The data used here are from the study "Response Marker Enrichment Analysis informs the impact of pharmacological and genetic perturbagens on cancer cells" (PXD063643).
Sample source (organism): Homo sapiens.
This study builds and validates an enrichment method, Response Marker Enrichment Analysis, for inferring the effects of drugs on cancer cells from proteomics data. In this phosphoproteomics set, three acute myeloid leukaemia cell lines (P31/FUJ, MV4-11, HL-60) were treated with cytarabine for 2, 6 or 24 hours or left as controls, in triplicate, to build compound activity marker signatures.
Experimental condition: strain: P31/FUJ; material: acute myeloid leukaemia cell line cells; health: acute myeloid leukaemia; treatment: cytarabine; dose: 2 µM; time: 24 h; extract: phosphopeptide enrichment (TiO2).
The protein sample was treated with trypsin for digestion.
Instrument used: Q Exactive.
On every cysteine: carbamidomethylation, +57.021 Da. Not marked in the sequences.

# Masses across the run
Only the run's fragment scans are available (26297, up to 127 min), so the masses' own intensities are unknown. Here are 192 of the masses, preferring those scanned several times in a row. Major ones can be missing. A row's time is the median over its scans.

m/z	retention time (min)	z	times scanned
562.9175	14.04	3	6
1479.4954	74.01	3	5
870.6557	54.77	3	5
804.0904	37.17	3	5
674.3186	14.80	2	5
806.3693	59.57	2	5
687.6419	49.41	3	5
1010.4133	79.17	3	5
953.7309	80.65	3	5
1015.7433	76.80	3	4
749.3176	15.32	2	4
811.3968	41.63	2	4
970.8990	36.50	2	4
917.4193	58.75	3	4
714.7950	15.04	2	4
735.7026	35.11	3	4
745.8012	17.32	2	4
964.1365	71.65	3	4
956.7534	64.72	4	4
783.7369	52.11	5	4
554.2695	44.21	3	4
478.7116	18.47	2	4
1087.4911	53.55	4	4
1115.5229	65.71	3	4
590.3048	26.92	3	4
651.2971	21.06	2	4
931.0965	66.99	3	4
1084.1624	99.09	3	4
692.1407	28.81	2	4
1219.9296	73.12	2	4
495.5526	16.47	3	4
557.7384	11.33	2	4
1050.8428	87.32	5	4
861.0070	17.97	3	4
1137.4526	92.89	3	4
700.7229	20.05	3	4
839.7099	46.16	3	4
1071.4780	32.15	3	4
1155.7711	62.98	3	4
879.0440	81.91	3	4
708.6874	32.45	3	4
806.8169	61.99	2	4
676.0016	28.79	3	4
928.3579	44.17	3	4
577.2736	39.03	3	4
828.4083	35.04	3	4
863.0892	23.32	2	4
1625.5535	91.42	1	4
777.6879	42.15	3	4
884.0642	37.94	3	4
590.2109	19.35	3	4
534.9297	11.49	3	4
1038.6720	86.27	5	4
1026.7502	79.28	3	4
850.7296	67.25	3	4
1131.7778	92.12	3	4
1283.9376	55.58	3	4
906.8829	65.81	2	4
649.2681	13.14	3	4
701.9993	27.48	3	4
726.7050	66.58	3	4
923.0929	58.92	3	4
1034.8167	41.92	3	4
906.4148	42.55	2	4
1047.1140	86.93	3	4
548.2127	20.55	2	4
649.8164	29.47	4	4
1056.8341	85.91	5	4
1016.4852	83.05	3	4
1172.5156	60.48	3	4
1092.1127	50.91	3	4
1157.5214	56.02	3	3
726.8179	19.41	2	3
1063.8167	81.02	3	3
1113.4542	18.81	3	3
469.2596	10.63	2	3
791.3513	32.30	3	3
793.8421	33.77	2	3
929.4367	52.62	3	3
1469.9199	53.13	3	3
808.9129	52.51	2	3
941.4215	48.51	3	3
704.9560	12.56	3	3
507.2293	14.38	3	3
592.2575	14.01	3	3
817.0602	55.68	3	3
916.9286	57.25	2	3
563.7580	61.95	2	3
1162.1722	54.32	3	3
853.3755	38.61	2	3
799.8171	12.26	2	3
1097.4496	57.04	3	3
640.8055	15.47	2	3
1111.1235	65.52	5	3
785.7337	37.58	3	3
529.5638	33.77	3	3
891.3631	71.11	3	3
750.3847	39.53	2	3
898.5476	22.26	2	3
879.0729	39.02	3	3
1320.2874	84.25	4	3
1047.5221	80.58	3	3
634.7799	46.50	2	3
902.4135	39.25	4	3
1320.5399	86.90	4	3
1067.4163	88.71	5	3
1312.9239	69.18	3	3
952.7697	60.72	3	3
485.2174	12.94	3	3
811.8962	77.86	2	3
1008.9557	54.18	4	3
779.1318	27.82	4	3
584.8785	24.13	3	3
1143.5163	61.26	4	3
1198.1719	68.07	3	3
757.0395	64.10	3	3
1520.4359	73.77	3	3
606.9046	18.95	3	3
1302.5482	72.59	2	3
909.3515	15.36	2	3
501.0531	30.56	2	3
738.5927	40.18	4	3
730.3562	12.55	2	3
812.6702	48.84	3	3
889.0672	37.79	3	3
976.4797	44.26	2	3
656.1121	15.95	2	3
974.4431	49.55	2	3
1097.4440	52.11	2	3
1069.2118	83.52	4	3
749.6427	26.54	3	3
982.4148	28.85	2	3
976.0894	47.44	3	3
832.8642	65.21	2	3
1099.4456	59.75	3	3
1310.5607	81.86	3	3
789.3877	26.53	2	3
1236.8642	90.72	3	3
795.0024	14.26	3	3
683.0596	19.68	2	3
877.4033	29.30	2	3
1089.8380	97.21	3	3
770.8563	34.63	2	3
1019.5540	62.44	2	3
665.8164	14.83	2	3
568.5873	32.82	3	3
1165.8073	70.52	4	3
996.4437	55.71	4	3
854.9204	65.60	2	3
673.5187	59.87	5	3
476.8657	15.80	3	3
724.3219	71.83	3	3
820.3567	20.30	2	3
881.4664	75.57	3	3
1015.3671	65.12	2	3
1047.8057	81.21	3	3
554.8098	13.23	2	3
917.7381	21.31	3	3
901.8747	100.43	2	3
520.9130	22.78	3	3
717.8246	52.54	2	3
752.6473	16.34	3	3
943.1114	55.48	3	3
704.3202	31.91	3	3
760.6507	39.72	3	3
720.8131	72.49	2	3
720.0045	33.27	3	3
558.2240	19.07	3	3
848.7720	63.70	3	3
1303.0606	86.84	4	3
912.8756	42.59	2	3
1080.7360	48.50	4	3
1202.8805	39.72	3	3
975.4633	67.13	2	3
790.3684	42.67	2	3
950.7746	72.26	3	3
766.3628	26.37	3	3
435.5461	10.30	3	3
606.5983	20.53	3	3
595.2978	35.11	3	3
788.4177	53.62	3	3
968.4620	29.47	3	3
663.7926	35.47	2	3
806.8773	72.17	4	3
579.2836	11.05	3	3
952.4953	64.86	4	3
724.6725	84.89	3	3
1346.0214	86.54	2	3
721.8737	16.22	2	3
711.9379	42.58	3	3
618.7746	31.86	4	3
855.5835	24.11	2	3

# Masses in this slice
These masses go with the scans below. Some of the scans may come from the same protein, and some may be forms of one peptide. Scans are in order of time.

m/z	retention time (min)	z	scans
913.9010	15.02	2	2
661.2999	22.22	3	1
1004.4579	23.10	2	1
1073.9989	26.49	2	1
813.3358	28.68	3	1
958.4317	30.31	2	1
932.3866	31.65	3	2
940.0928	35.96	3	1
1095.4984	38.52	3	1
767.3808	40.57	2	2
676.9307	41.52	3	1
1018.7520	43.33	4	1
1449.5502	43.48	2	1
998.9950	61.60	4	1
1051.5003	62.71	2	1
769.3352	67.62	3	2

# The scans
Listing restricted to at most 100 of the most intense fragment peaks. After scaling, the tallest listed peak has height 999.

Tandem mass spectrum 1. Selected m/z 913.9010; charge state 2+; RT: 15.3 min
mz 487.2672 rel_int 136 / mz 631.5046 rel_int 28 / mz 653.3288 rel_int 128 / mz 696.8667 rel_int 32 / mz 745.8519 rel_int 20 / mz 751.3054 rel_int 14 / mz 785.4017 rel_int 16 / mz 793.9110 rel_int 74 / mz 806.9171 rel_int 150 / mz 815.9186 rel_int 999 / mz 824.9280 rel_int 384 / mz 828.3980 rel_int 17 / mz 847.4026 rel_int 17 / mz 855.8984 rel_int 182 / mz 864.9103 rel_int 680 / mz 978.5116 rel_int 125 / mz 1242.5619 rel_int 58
Peaks accounted for: y5 487.2672 | y7 751.3054 | y7-H3PO4 653.3288 | y15-H3PO4²⁺ 745.8519 | b10-H3PO4 978.5116 | b12-H3PO4 1242.5619 | parent-H3PO4²⁺ 864.9103
Rank 1: THTTALAGRS(+79.97)PS(+79.97)PASGR, probability 0.50

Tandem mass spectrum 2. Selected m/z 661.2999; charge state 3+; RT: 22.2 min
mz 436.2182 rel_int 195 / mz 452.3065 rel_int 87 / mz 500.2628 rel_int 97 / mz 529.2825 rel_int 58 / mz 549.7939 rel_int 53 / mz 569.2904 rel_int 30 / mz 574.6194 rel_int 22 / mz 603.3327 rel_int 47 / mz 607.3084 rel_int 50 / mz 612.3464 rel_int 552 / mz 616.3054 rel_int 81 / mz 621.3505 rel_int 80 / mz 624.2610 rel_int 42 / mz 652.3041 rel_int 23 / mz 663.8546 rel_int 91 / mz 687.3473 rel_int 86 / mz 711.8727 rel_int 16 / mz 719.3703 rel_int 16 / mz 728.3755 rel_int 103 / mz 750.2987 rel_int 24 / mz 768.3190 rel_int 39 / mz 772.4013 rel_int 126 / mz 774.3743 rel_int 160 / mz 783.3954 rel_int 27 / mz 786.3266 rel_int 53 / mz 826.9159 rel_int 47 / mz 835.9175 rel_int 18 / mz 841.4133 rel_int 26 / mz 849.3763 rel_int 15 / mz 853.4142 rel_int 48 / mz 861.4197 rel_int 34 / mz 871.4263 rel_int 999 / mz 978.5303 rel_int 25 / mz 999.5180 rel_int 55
Peaks accounted for: y4 529.2825 | y5 616.3054 | y6 687.3473 | y7 774.3743 | y8 871.4263 | y8²⁺ 436.2182 | y9 999.5180 | y9²⁺ 500.2628 | y10²⁺ 549.7939 | y11²⁺ 607.3084 | y12²⁺ 663.8546 | y13²⁺ 728.3755 | y8-H2O 853.4142 | y13-H2O²⁺ 719.3703 | y14-H2O²⁺ 783.3954 | y15-H3PO4²⁺ 826.9159 | b8-H3PO4 786.3266
Rank 1: SGSS(+79.97)QELDVKPSASPQER, probability 0.40; alternatively SGS(+79.97)SQELDVKPSASPQER, probability 0.35; alternatively S(+79.97)GSSQELDVKPSASPQER, probability 0.25
Positional isomers that this scan does not fully resolve.

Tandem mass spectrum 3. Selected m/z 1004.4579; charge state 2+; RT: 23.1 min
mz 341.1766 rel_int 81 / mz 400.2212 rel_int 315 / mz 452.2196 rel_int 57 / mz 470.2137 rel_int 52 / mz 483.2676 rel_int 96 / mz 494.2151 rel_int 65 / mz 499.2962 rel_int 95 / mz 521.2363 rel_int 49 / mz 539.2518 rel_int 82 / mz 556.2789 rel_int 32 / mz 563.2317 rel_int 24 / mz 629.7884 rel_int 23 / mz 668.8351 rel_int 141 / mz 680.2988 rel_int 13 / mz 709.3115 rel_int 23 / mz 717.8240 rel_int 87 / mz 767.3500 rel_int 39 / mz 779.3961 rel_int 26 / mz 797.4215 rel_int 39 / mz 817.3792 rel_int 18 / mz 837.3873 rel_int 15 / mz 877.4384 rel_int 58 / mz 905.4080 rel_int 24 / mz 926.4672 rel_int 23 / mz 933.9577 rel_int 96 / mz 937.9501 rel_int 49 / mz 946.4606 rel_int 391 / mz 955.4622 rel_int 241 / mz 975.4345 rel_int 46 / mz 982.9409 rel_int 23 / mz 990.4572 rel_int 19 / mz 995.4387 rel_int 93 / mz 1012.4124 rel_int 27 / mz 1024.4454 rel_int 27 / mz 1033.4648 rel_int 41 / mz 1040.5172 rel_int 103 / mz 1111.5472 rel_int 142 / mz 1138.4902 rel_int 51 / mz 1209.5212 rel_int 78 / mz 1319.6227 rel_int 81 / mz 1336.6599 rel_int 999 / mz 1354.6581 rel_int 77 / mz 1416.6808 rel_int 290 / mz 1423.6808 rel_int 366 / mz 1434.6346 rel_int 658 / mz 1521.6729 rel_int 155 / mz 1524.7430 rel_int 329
Peaks accounted for: y6 767.3500 | y8 1024.4454 | y9 1138.4902 | y10 1209.5212 | y12 1434.6346 | y12²⁺ 717.8240 | y13 1521.6729 | y4-H3PO4 483.2676 | y4-H2O 563.2317 | y7-H3PO4 797.4215 | y8-H3PO4 926.4672 | y9-H3PO4 1040.5172 | y10-H3PO4 1111.5472 | y12-H3PO4 1336.6599 | y12-H3PO4²⁺ 668.8351 | y12-NH3²⁺ 709.3115 | y13-H3PO4 1423.6808 | y14-H3PO4 1524.7430 | b6-H2O 556.2789 | parent-H3PO4²⁺ 955.4622
Rank 1: QGSITSPQANEQSVT(+79.97)PQR, probability 0.98

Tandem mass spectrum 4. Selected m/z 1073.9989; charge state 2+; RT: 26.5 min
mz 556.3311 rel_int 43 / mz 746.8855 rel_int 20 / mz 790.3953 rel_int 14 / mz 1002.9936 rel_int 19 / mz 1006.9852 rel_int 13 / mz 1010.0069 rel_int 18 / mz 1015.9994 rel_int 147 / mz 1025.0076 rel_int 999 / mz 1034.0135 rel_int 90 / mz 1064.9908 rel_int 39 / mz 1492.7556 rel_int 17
Peaks accounted for: y4 556.3311 | y13-H3PO4 1492.7556 | y13-H3PO4²⁺ 746.8855 | y14-H3PO4²⁺ 790.3953 | parent-H3PO4²⁺ 1025.0076 | parent-H2O²⁺ 1064.9908
Rank 1: (-17.03)-QGSITSPQANEQSVT(+79.97)PQRR, probability 0.45; alternatively (-17.03)-QGSITSPQANEQS(+79.97)VTPQRR, probability 0.15
Positional isomers that this scan does not fully resolve.

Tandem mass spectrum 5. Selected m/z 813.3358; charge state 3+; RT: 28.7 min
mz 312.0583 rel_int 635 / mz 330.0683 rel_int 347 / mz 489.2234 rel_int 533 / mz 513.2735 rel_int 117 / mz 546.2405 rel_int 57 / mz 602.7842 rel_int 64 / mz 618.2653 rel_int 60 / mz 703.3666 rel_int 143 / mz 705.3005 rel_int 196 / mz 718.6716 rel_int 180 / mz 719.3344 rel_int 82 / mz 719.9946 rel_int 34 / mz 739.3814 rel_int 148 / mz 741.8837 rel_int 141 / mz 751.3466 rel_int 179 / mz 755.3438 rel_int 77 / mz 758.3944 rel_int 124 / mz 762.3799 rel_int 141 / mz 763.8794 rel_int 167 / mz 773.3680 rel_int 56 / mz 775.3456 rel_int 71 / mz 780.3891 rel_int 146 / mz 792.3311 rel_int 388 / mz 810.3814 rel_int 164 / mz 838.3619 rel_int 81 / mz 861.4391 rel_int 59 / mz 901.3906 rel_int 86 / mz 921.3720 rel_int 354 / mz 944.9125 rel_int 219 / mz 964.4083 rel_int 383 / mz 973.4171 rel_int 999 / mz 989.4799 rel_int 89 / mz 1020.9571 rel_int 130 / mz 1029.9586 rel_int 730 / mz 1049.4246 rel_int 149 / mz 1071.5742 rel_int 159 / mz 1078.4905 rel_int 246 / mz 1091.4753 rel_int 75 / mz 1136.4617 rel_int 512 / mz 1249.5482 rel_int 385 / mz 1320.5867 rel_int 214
Peaks accounted for: y4 489.2234 | y5 618.2653 | y6 705.3005 | y7 792.3311 | y8 921.3720 | y9 1049.4246 | y10 1136.4617 | y11 1249.5482 | y12 1320.5867 | y16²⁺ 901.3906 | y17²⁺ 944.9125 | y18²⁺ 973.4171 | y19²⁺ 1029.9586 | y20²⁺ 1078.4905 | y18-H2O²⁺ 964.4083 | y19-H2O²⁺ 1020.9571 | b11-H3PO4 1091.4753 | b11-H3PO4²⁺ 546.2405 | b12-H3PO4²⁺ 602.7842
Rank 1: S(+79.97)DPLGSTQDHALSQESSEPGCR, probability 0.98

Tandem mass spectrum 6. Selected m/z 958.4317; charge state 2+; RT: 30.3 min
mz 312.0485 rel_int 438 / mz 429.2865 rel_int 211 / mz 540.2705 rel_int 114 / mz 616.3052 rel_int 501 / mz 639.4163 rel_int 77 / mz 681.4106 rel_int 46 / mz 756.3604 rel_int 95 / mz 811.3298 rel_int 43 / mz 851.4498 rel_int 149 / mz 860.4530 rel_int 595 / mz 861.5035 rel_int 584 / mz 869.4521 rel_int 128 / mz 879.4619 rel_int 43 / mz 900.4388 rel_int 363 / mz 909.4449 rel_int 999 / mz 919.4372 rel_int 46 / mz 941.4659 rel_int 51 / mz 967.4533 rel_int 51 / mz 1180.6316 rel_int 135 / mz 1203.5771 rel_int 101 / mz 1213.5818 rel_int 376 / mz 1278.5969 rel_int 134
Peaks accounted for: no ion series assigned
Rank 1: none found

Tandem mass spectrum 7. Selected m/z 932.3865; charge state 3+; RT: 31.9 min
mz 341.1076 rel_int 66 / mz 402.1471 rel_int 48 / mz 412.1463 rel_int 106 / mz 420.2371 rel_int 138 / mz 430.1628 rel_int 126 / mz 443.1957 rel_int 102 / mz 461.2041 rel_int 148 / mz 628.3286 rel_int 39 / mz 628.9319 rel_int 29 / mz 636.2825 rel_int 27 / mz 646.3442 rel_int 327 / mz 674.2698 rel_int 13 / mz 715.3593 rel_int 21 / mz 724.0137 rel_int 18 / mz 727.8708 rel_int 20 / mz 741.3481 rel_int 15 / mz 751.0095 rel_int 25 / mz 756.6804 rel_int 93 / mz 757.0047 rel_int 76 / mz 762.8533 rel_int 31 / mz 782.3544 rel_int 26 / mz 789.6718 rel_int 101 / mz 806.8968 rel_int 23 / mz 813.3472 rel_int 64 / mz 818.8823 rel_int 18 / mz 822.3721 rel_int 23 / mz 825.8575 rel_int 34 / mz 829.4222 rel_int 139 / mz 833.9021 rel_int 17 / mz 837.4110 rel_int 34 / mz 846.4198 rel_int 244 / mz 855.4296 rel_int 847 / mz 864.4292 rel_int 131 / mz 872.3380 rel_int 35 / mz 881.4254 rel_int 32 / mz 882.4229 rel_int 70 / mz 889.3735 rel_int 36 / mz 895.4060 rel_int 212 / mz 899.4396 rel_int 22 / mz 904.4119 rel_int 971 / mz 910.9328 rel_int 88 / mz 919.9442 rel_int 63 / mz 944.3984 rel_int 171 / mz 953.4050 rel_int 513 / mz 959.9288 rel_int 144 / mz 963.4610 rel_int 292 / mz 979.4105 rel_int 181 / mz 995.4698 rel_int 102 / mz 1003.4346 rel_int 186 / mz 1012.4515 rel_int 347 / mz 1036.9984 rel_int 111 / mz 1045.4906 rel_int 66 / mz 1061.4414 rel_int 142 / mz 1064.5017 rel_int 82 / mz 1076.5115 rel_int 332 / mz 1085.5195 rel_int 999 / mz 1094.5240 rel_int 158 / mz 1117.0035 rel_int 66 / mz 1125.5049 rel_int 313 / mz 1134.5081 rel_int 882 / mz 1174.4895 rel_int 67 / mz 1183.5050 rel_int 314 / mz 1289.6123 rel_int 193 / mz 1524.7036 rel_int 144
Peaks accounted for: y4 420.2371 | y6 646.3442 | y7 813.3472 | y14²⁺ 825.8575 | y17²⁺ 953.4050 | y19²⁺ 1061.4414 | y21²⁺ 1183.5050 | b5 430.1628 | b7 674.2698 | y6-H2O 628.3286 | y7-H3PO4 715.3593 | y9-H3PO4 899.4396 | y9-H2O 979.4105 | y17-H3PO4²⁺ 904.4119 | y17-H2O²⁺ 944.3984 | y19-H3PO4²⁺ 1012.4515 | y21-H3PO4²⁺ 1134.5081 | y21-H2O²⁺ 1174.4895 | b4-H2O 341.1076 | b5-H2O 412.1463 | b9-H2O 872.3380 | int PFSE 461.2041
Rank 1: GEGDAPFSEPGTTS(+79.97)TQRPSS(+79.97)PETATK, probability 0.25; alternatively GEGDAPFSEPGTTSTQRPS(+79.97)S(+79.97)PETATK, probability 0.20; alternatively GEGDAPFSEPGTT(+79.97)STQRPSS(+79.97)PETATK, probability 0.20; alternatively GEGDAPFSEPGTTST(+79.97)QRPSS(+79.97)PETATK, probability 0.15
Positional isomers that this scan does not fully resolve.

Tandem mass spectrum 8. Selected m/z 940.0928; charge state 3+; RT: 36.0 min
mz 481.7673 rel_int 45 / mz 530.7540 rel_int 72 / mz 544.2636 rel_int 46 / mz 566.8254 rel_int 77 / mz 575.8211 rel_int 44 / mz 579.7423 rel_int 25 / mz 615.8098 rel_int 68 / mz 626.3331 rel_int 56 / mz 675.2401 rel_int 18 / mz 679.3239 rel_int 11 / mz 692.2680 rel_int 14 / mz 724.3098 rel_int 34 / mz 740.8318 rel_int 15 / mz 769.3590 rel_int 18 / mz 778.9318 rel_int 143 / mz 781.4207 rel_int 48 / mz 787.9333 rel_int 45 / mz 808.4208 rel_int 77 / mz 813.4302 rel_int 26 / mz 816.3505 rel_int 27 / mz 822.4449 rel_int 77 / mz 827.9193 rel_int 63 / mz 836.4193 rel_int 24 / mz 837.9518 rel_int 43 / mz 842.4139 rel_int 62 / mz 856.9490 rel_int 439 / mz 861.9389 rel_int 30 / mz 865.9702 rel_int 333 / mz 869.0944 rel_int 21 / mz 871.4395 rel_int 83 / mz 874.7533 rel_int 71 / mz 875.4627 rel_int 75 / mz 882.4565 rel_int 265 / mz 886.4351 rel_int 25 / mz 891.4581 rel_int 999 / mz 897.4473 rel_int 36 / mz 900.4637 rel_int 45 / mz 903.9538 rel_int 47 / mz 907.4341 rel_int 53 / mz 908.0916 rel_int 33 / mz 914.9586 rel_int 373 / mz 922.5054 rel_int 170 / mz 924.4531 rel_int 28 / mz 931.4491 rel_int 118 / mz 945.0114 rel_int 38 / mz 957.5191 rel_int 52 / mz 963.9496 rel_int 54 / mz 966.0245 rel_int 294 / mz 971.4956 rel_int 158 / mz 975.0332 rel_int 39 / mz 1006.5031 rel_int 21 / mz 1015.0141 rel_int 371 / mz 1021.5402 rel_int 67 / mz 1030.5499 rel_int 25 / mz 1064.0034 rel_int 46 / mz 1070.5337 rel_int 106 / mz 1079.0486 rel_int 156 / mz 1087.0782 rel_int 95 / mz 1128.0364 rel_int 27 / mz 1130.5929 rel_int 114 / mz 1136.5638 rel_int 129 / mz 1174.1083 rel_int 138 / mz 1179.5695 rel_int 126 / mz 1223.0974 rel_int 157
Peaks accounted for: y5 724.3098 | y8²⁺ 579.7423 | y16²⁺ 963.9496 | y18²⁺ 1064.0034 | y19²⁺ 1128.0364 | b7 692.2680 | y5-H3PO4 626.3331 | y8-H3PO4²⁺ 530.7540 | y10-H3PO4²⁺ 615.8098 | y14-H3PO4²⁺ 827.9193 | y15-H3PO4²⁺ 871.4395 | y16-H3PO4²⁺ 914.9586 | y17-H3PO4²⁺ 971.4956 | y18-H3PO4²⁺ 1015.0141 | y19-H3PO4²⁺ 1079.0486 | y21-H3PO4²⁺ 1179.5695 | y22-H3PO4²⁺ 1223.0974 | b7-NH3 675.2401 | parent-H3PO4³⁺ 907.4341
Rank 1: AGM(+15.99)SSNQSISSPVLDAVPRT(+79.97)PS(+79.97)RER, probability 0.80; alternatively AGM(+15.99)SSNQSISS(+79.97)PVLDAVPRTPS(+79.97)RER, probability 0.05
Positional isomers that this scan does not fully resolve.

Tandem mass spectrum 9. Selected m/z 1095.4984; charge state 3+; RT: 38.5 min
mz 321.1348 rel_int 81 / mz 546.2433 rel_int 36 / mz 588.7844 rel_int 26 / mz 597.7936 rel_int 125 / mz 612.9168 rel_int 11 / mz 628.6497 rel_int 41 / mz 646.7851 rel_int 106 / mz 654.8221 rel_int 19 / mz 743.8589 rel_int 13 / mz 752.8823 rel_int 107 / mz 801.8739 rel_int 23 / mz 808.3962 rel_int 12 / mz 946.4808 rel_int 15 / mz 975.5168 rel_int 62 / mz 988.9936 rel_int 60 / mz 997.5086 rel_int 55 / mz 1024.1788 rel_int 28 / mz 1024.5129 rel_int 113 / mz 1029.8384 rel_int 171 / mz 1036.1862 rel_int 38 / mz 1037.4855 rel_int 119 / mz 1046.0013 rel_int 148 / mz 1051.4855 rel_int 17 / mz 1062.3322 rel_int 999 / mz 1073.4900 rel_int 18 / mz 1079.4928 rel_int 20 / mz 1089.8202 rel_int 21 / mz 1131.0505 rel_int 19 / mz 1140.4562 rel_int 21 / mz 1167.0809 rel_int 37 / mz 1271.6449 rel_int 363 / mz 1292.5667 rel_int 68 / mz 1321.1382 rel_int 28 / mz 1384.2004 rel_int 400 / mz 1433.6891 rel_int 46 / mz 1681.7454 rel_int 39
Peaks accounted for: y11 1292.5667 | y11²⁺ 646.7851 | y14²⁺ 801.8739 | b16 1681.7454 | y11-H3PO4²⁺ 597.7936 | y12-H3PO4²⁺ 654.8221 | y14-H3PO4²⁺ 752.8823 | y21-H3PO4²⁺ 1131.0505 | y24-H3PO4²⁺ 1271.6449 | y26-H3PO4²⁺ 1384.2004 | b4-H3PO4 321.1348 | b6-H3PO4 546.2433
Rank 1: HGGS(+79.97)PQPLATTPLSQEPVNPPSEAS(+79.97)PTRDR isolated at M+1, probability 0.40; alternatively HGGS(+79.97)PQPLATTPLSQEPVNPPS(+79.97)EASPTRDR isolated at M+1, probability 0.10; alternatively HGGS(+79.97)PQPLATTPLSQEPVNPPSEASPT(+79.97)RDR isolated at M+1, probability 0.05
Positional isomers that this scan does not fully resolve.

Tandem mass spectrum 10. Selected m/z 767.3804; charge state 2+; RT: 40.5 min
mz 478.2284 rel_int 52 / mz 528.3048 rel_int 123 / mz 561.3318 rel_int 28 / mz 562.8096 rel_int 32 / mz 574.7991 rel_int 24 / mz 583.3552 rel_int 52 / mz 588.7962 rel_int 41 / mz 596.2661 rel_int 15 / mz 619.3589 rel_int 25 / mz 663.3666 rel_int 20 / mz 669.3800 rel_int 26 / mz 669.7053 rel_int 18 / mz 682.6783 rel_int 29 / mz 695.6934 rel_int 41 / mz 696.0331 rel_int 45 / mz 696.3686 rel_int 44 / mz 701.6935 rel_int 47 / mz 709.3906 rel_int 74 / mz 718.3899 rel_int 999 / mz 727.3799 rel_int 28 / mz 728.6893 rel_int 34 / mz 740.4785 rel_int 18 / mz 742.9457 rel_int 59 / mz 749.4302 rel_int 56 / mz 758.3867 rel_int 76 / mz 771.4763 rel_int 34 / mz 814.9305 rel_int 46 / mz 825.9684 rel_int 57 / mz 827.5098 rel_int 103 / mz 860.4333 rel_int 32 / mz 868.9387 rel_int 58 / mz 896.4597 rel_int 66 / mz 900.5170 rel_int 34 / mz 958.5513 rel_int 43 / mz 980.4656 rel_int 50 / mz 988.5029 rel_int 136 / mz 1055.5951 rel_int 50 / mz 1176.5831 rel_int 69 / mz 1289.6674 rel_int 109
Peaks accounted for: y6 740.4785 | y7 827.5098 | y8 958.5513 | y9 1055.5951 | y9²⁺ 528.3048 | y11-H3PO4²⁺ 619.3589 | b5-H3PO4 478.2284 | b9-H3PO4 980.4656 | b11-H3PO4 1176.5831 | b11-H3PO4²⁺ 588.7962 | b12-H3PO4 1289.6674 | parent-H3PO4²⁺ 718.3899
Rank 1: (-17.03)-QSLS(+79.97)PMSQRPVLK, probability 0.99

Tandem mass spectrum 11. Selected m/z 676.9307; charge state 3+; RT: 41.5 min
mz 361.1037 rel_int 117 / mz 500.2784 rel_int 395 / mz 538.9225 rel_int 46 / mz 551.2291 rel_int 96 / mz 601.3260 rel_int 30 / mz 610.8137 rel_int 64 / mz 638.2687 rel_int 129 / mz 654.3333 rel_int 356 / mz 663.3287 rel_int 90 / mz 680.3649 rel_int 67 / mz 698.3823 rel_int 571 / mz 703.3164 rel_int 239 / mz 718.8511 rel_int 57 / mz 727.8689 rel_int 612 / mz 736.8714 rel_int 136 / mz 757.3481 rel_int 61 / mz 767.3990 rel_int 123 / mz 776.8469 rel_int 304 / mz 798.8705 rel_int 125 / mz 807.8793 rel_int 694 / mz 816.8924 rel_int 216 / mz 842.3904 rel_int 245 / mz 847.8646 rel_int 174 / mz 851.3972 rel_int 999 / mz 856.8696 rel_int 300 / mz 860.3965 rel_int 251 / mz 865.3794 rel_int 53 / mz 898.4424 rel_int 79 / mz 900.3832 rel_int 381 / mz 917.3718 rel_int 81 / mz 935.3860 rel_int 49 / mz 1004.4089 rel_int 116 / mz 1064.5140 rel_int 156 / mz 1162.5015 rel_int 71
Peaks accounted for: y4 500.2784 | y5 601.3260 | y6 698.3823 | y7 865.3794 | y6-H2O 680.3649 | y7-H3PO4 767.3990 | y8-H3PO4 898.4424 | y10-H3PO4 1162.5015 | y12-H3PO4²⁺ 703.3164 | y13-H3PO4²⁺ 776.8469 | y14-H3PO4²⁺ 856.8696 | y15-H3PO4²⁺ 900.3832 | b3-H2O 361.1037 | b8-H3PO4 935.3860
Rank 1: MSCFSRPS(+79.97)MS(+79.97)PTPLDR, probability 0.50; alternatively MSCFS(+79.97)RPSMS(+79.97)PTPLDR, probability 0.45
Positional isomers that this scan does not fully resolve.

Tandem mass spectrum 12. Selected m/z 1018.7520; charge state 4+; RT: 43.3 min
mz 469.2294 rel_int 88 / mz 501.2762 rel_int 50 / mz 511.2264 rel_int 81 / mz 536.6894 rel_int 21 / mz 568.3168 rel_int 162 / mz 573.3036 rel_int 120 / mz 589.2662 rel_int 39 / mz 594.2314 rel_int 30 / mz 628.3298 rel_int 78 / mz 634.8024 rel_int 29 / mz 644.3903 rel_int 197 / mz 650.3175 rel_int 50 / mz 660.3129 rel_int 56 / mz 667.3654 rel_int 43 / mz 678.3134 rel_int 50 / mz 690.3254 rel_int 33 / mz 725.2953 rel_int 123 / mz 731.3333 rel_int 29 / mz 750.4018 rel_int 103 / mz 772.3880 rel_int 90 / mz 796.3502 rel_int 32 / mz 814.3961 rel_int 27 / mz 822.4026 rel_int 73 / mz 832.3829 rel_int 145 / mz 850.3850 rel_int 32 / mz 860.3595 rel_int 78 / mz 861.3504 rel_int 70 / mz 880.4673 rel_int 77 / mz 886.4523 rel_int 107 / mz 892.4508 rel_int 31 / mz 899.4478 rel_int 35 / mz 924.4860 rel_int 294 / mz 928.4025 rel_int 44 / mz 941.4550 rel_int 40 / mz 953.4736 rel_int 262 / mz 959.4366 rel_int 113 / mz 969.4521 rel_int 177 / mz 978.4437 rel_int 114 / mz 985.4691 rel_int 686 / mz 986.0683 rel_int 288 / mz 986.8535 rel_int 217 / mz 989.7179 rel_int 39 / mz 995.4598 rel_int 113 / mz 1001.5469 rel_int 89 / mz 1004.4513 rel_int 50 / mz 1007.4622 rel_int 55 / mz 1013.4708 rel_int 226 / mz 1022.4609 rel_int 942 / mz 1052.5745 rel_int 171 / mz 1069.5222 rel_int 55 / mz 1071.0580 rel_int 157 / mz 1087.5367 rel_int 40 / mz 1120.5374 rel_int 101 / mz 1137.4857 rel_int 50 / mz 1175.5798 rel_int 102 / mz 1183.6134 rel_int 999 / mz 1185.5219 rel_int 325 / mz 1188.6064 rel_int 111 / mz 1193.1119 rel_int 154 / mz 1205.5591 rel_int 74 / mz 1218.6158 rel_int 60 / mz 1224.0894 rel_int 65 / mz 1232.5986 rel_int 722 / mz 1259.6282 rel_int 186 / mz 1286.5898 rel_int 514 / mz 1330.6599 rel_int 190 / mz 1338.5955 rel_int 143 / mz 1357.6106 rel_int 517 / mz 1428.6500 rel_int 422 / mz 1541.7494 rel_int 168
Peaks accounted for: no ion series assigned
Rank 1: unassigned

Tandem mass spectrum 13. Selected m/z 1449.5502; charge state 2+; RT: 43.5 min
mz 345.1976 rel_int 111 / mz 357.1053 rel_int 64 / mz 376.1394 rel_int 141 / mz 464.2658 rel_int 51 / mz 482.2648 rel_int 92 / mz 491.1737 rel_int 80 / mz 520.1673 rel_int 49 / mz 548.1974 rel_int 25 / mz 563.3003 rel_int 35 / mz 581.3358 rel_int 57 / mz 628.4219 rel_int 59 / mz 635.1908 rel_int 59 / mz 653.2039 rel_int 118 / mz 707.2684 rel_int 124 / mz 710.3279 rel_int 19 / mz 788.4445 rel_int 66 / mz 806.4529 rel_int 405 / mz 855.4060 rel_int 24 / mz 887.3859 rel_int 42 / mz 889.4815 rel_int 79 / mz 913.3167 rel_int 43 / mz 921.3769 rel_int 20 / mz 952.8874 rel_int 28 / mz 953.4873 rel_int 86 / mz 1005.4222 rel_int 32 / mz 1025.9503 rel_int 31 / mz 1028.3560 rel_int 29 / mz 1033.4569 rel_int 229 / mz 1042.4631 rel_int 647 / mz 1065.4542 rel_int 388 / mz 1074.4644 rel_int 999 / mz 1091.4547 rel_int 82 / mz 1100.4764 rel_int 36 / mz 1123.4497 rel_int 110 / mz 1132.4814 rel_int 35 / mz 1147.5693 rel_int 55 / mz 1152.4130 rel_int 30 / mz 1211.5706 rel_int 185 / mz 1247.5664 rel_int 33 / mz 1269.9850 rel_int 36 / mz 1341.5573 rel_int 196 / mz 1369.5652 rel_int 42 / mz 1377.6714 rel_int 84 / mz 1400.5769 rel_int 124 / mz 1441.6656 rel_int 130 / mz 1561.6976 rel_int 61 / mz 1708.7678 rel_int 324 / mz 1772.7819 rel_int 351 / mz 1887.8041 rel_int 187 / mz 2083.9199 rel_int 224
Peaks accounted for: y4 482.2648 | y5 581.3358 | y7 806.4529 | y8 953.4873 | y10 1211.5706 | y12 1441.6656 | y18²⁺ 1123.4497 | b6 653.2039 | b8 913.3167 | b9 1028.3560 | y4-H2O 464.2658 | y7-H2O 788.4445 | y8-CH4SO 889.4815 | y10-CH4SO 1147.5693 | y12-CH4SO 1377.6714 | y15-H3PO4 1772.7819 | y16-H3PO4 1887.8041 | y17-H3PO4²⁺ 1025.9503 | y18-H3PO4²⁺ 1074.4644 | y18-CH4SO²⁺ 1091.4547 | b4-H2O 357.1053 | b5-H2O 520.1673 | b6-H2O 635.1908 | parent-H3PO4²⁺ 1400.5769 | int DPYD 491.1737
Rank 1: DGDSYDPYDFS(+79.97)DTEEEM(+15.99)PQVHTPK, probability 0.90

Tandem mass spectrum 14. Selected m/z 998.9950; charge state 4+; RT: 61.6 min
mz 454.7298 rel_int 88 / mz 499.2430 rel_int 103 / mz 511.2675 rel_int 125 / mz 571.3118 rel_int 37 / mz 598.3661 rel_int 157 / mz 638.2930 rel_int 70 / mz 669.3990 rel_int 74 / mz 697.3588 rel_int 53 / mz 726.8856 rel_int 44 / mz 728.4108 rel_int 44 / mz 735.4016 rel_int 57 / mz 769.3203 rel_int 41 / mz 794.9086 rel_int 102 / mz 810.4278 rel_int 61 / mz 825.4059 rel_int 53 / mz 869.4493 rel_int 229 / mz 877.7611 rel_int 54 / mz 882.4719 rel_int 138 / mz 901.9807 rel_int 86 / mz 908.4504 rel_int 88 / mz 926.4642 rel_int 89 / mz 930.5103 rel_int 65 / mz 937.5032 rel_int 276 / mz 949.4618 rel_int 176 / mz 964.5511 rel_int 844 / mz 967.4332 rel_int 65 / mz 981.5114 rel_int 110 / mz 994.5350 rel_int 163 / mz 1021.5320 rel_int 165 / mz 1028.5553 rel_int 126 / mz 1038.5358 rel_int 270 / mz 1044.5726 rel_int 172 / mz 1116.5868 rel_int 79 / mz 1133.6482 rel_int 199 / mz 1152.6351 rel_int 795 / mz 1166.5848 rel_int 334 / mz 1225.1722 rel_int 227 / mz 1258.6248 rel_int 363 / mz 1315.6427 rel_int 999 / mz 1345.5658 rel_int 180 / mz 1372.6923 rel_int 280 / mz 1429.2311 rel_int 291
Peaks accounted for: y5 571.3118 | y10 1038.5358 | y11 1166.5848 | y15²⁺ 794.9086 | y17²⁺ 901.9807 | y18²⁺ 937.5032 | y20²⁺ 1044.5726 | b5 499.2430 | b7 697.3588 | b8 825.4059 | b9 926.4642 | b11 1152.6351 | y24-H3PO4²⁺ 1258.6248 | y25-H3PO4²⁺ 1315.6427 | b9-H2O 908.4504 | b10-H2O 1021.5320 | b27-H3PO4²⁺ 1429.2311
Rank 1: APTQTPTQTIILNS(+79.97)DDETLATLHTALQSSHGVLGPER, probability 0.80; alternatively APTQTPTQTIILNSDDET(+79.97)LATLHTALQSSHGVLGPER, probability 0.10
Positional isomers that this scan does not fully resolve.

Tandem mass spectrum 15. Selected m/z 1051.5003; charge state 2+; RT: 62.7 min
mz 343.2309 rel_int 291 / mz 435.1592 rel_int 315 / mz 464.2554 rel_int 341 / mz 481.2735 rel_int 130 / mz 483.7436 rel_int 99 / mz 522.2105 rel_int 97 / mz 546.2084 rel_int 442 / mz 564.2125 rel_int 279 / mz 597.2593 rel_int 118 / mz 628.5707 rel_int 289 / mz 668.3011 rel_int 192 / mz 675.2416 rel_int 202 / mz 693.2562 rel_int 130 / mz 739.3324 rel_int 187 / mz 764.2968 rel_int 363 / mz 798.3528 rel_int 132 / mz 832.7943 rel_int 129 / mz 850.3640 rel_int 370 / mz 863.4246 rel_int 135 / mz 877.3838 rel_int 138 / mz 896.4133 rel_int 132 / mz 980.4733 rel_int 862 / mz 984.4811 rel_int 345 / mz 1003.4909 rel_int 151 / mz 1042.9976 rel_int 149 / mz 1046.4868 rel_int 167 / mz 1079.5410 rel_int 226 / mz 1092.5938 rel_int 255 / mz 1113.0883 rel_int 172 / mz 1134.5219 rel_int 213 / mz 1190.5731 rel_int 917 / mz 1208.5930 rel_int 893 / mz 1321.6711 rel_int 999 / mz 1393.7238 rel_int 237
Peaks accounted for: y3 343.2309 | y5 597.2593 | y6 668.3011 | y7 739.3324 | y9 980.4733 | y10 1079.5410 | y11 1208.5930 | y12 1321.6711 | y8-NH3 850.3640 | y11-H2O 1190.5731 | b5-NH3 564.2125 | b6-NH3 693.2562
Rank 1: QMGYTEAIEVIQAASS(+79.97)PVK, probability 0.80; alternatively QMGYTEAIEVIQAAS(+79.97)SPVK, probability 0.10
Positional isomers that this scan does not fully resolve.

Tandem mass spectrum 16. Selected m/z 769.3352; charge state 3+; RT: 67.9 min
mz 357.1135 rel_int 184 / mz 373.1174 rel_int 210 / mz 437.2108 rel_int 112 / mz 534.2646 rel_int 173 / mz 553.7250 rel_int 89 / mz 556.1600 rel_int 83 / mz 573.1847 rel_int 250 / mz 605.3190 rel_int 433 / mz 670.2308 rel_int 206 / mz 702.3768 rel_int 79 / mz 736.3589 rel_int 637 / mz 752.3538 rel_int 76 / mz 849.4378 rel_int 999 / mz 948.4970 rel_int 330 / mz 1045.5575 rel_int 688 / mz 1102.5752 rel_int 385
Peaks accounted for: y5 605.3190 | y6 736.3589 | y7 849.4378 | y8 948.4970 | y9 1045.5575 | y10 1102.5752 | b3 373.1174 | b5-H3PO4 573.1847 | b6-H3PO4 670.2308 | int PPGNA 437.2108 | int PPPGNA 534.2646
Rank 1: (-17.03)-QM(+15.99)NMS(+79.97)PPPGNAGPVIMSIEEK, probability 0.85

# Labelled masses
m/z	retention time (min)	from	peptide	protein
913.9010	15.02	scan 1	THTTALAGRS(+79.97)PS(+79.97)PASGR (only a guess)	SRRM2, if the peptide is right
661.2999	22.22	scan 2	SGSS(+79.97)QELDVKPSASPQER (site uncertain)	SRRM2
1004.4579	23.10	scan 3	QGSITSPQANEQSVT(+79.97)PQR	SRRM2
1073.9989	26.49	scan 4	(-17.03)-QGSITSPQANEQSVT(+79.97)PQRR (only a guess)	SRRM2, if the peptide is right
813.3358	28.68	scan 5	S(+79.97)DPLGSTQDHALSQESSEPGCR	ZMYM4
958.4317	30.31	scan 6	unlabelled	-
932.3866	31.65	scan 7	GEGDAPFSEPGTTS(+79.97)TQRPSS(+79.97)PETATK (only a guess)	SRRM2, if the peptide is right
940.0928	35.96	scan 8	AGM(+15.99)SSNQSISSPVLDAVPRT(+79.97)PS(+79.97)RER (site uncertain)	SRRM2
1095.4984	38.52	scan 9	HGGS(+79.97)PQPLATTPLSQEPVNPPSEAS(+79.97)PTRDR isolated at M+1 (only a guess)	SRRM2, if the peptide is right
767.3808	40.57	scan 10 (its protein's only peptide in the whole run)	(-17.03)-QSLS(+79.97)PMSQRPVLK	DIAPH3 (rests on one peptide)
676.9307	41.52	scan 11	MSCFSRPS(+79.97)MS(+79.97)PTPLDR (site uncertain)	SRRM2
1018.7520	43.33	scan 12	unlabelled	-
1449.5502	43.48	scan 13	DGDSYDPYDFS(+79.97)DTEEEM(+15.99)PQVHTPK	MCM3
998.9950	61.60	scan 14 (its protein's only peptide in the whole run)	APTQTPTQTIILNS(+79.97)DDETLATLHTALQSSHGVLGPER (site uncertain)	ZNF335 (rests on one peptide)
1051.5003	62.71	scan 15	QMGYTEAIEVIQAASS(+79.97)PVK (site uncertain)	NFKB1
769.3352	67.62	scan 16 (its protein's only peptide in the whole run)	(-17.03)-QM(+15.99)NMS(+79.97)PPPGNAGPVIMSIEEK	PABPN1 (or a close relative) (rests on one peptide)

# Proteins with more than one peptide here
- Scans 2, 3, 8 and 11: 4 peptides of Serine/arginine repetitive matrix protein 2 (SRRM2, Q9UQ35). These scans cover residues 852-869, 1394-1418, 1539-1556 and 2114-2129 of its 2752 residues. Scans 1, 4, 7 and 9 may belong here too.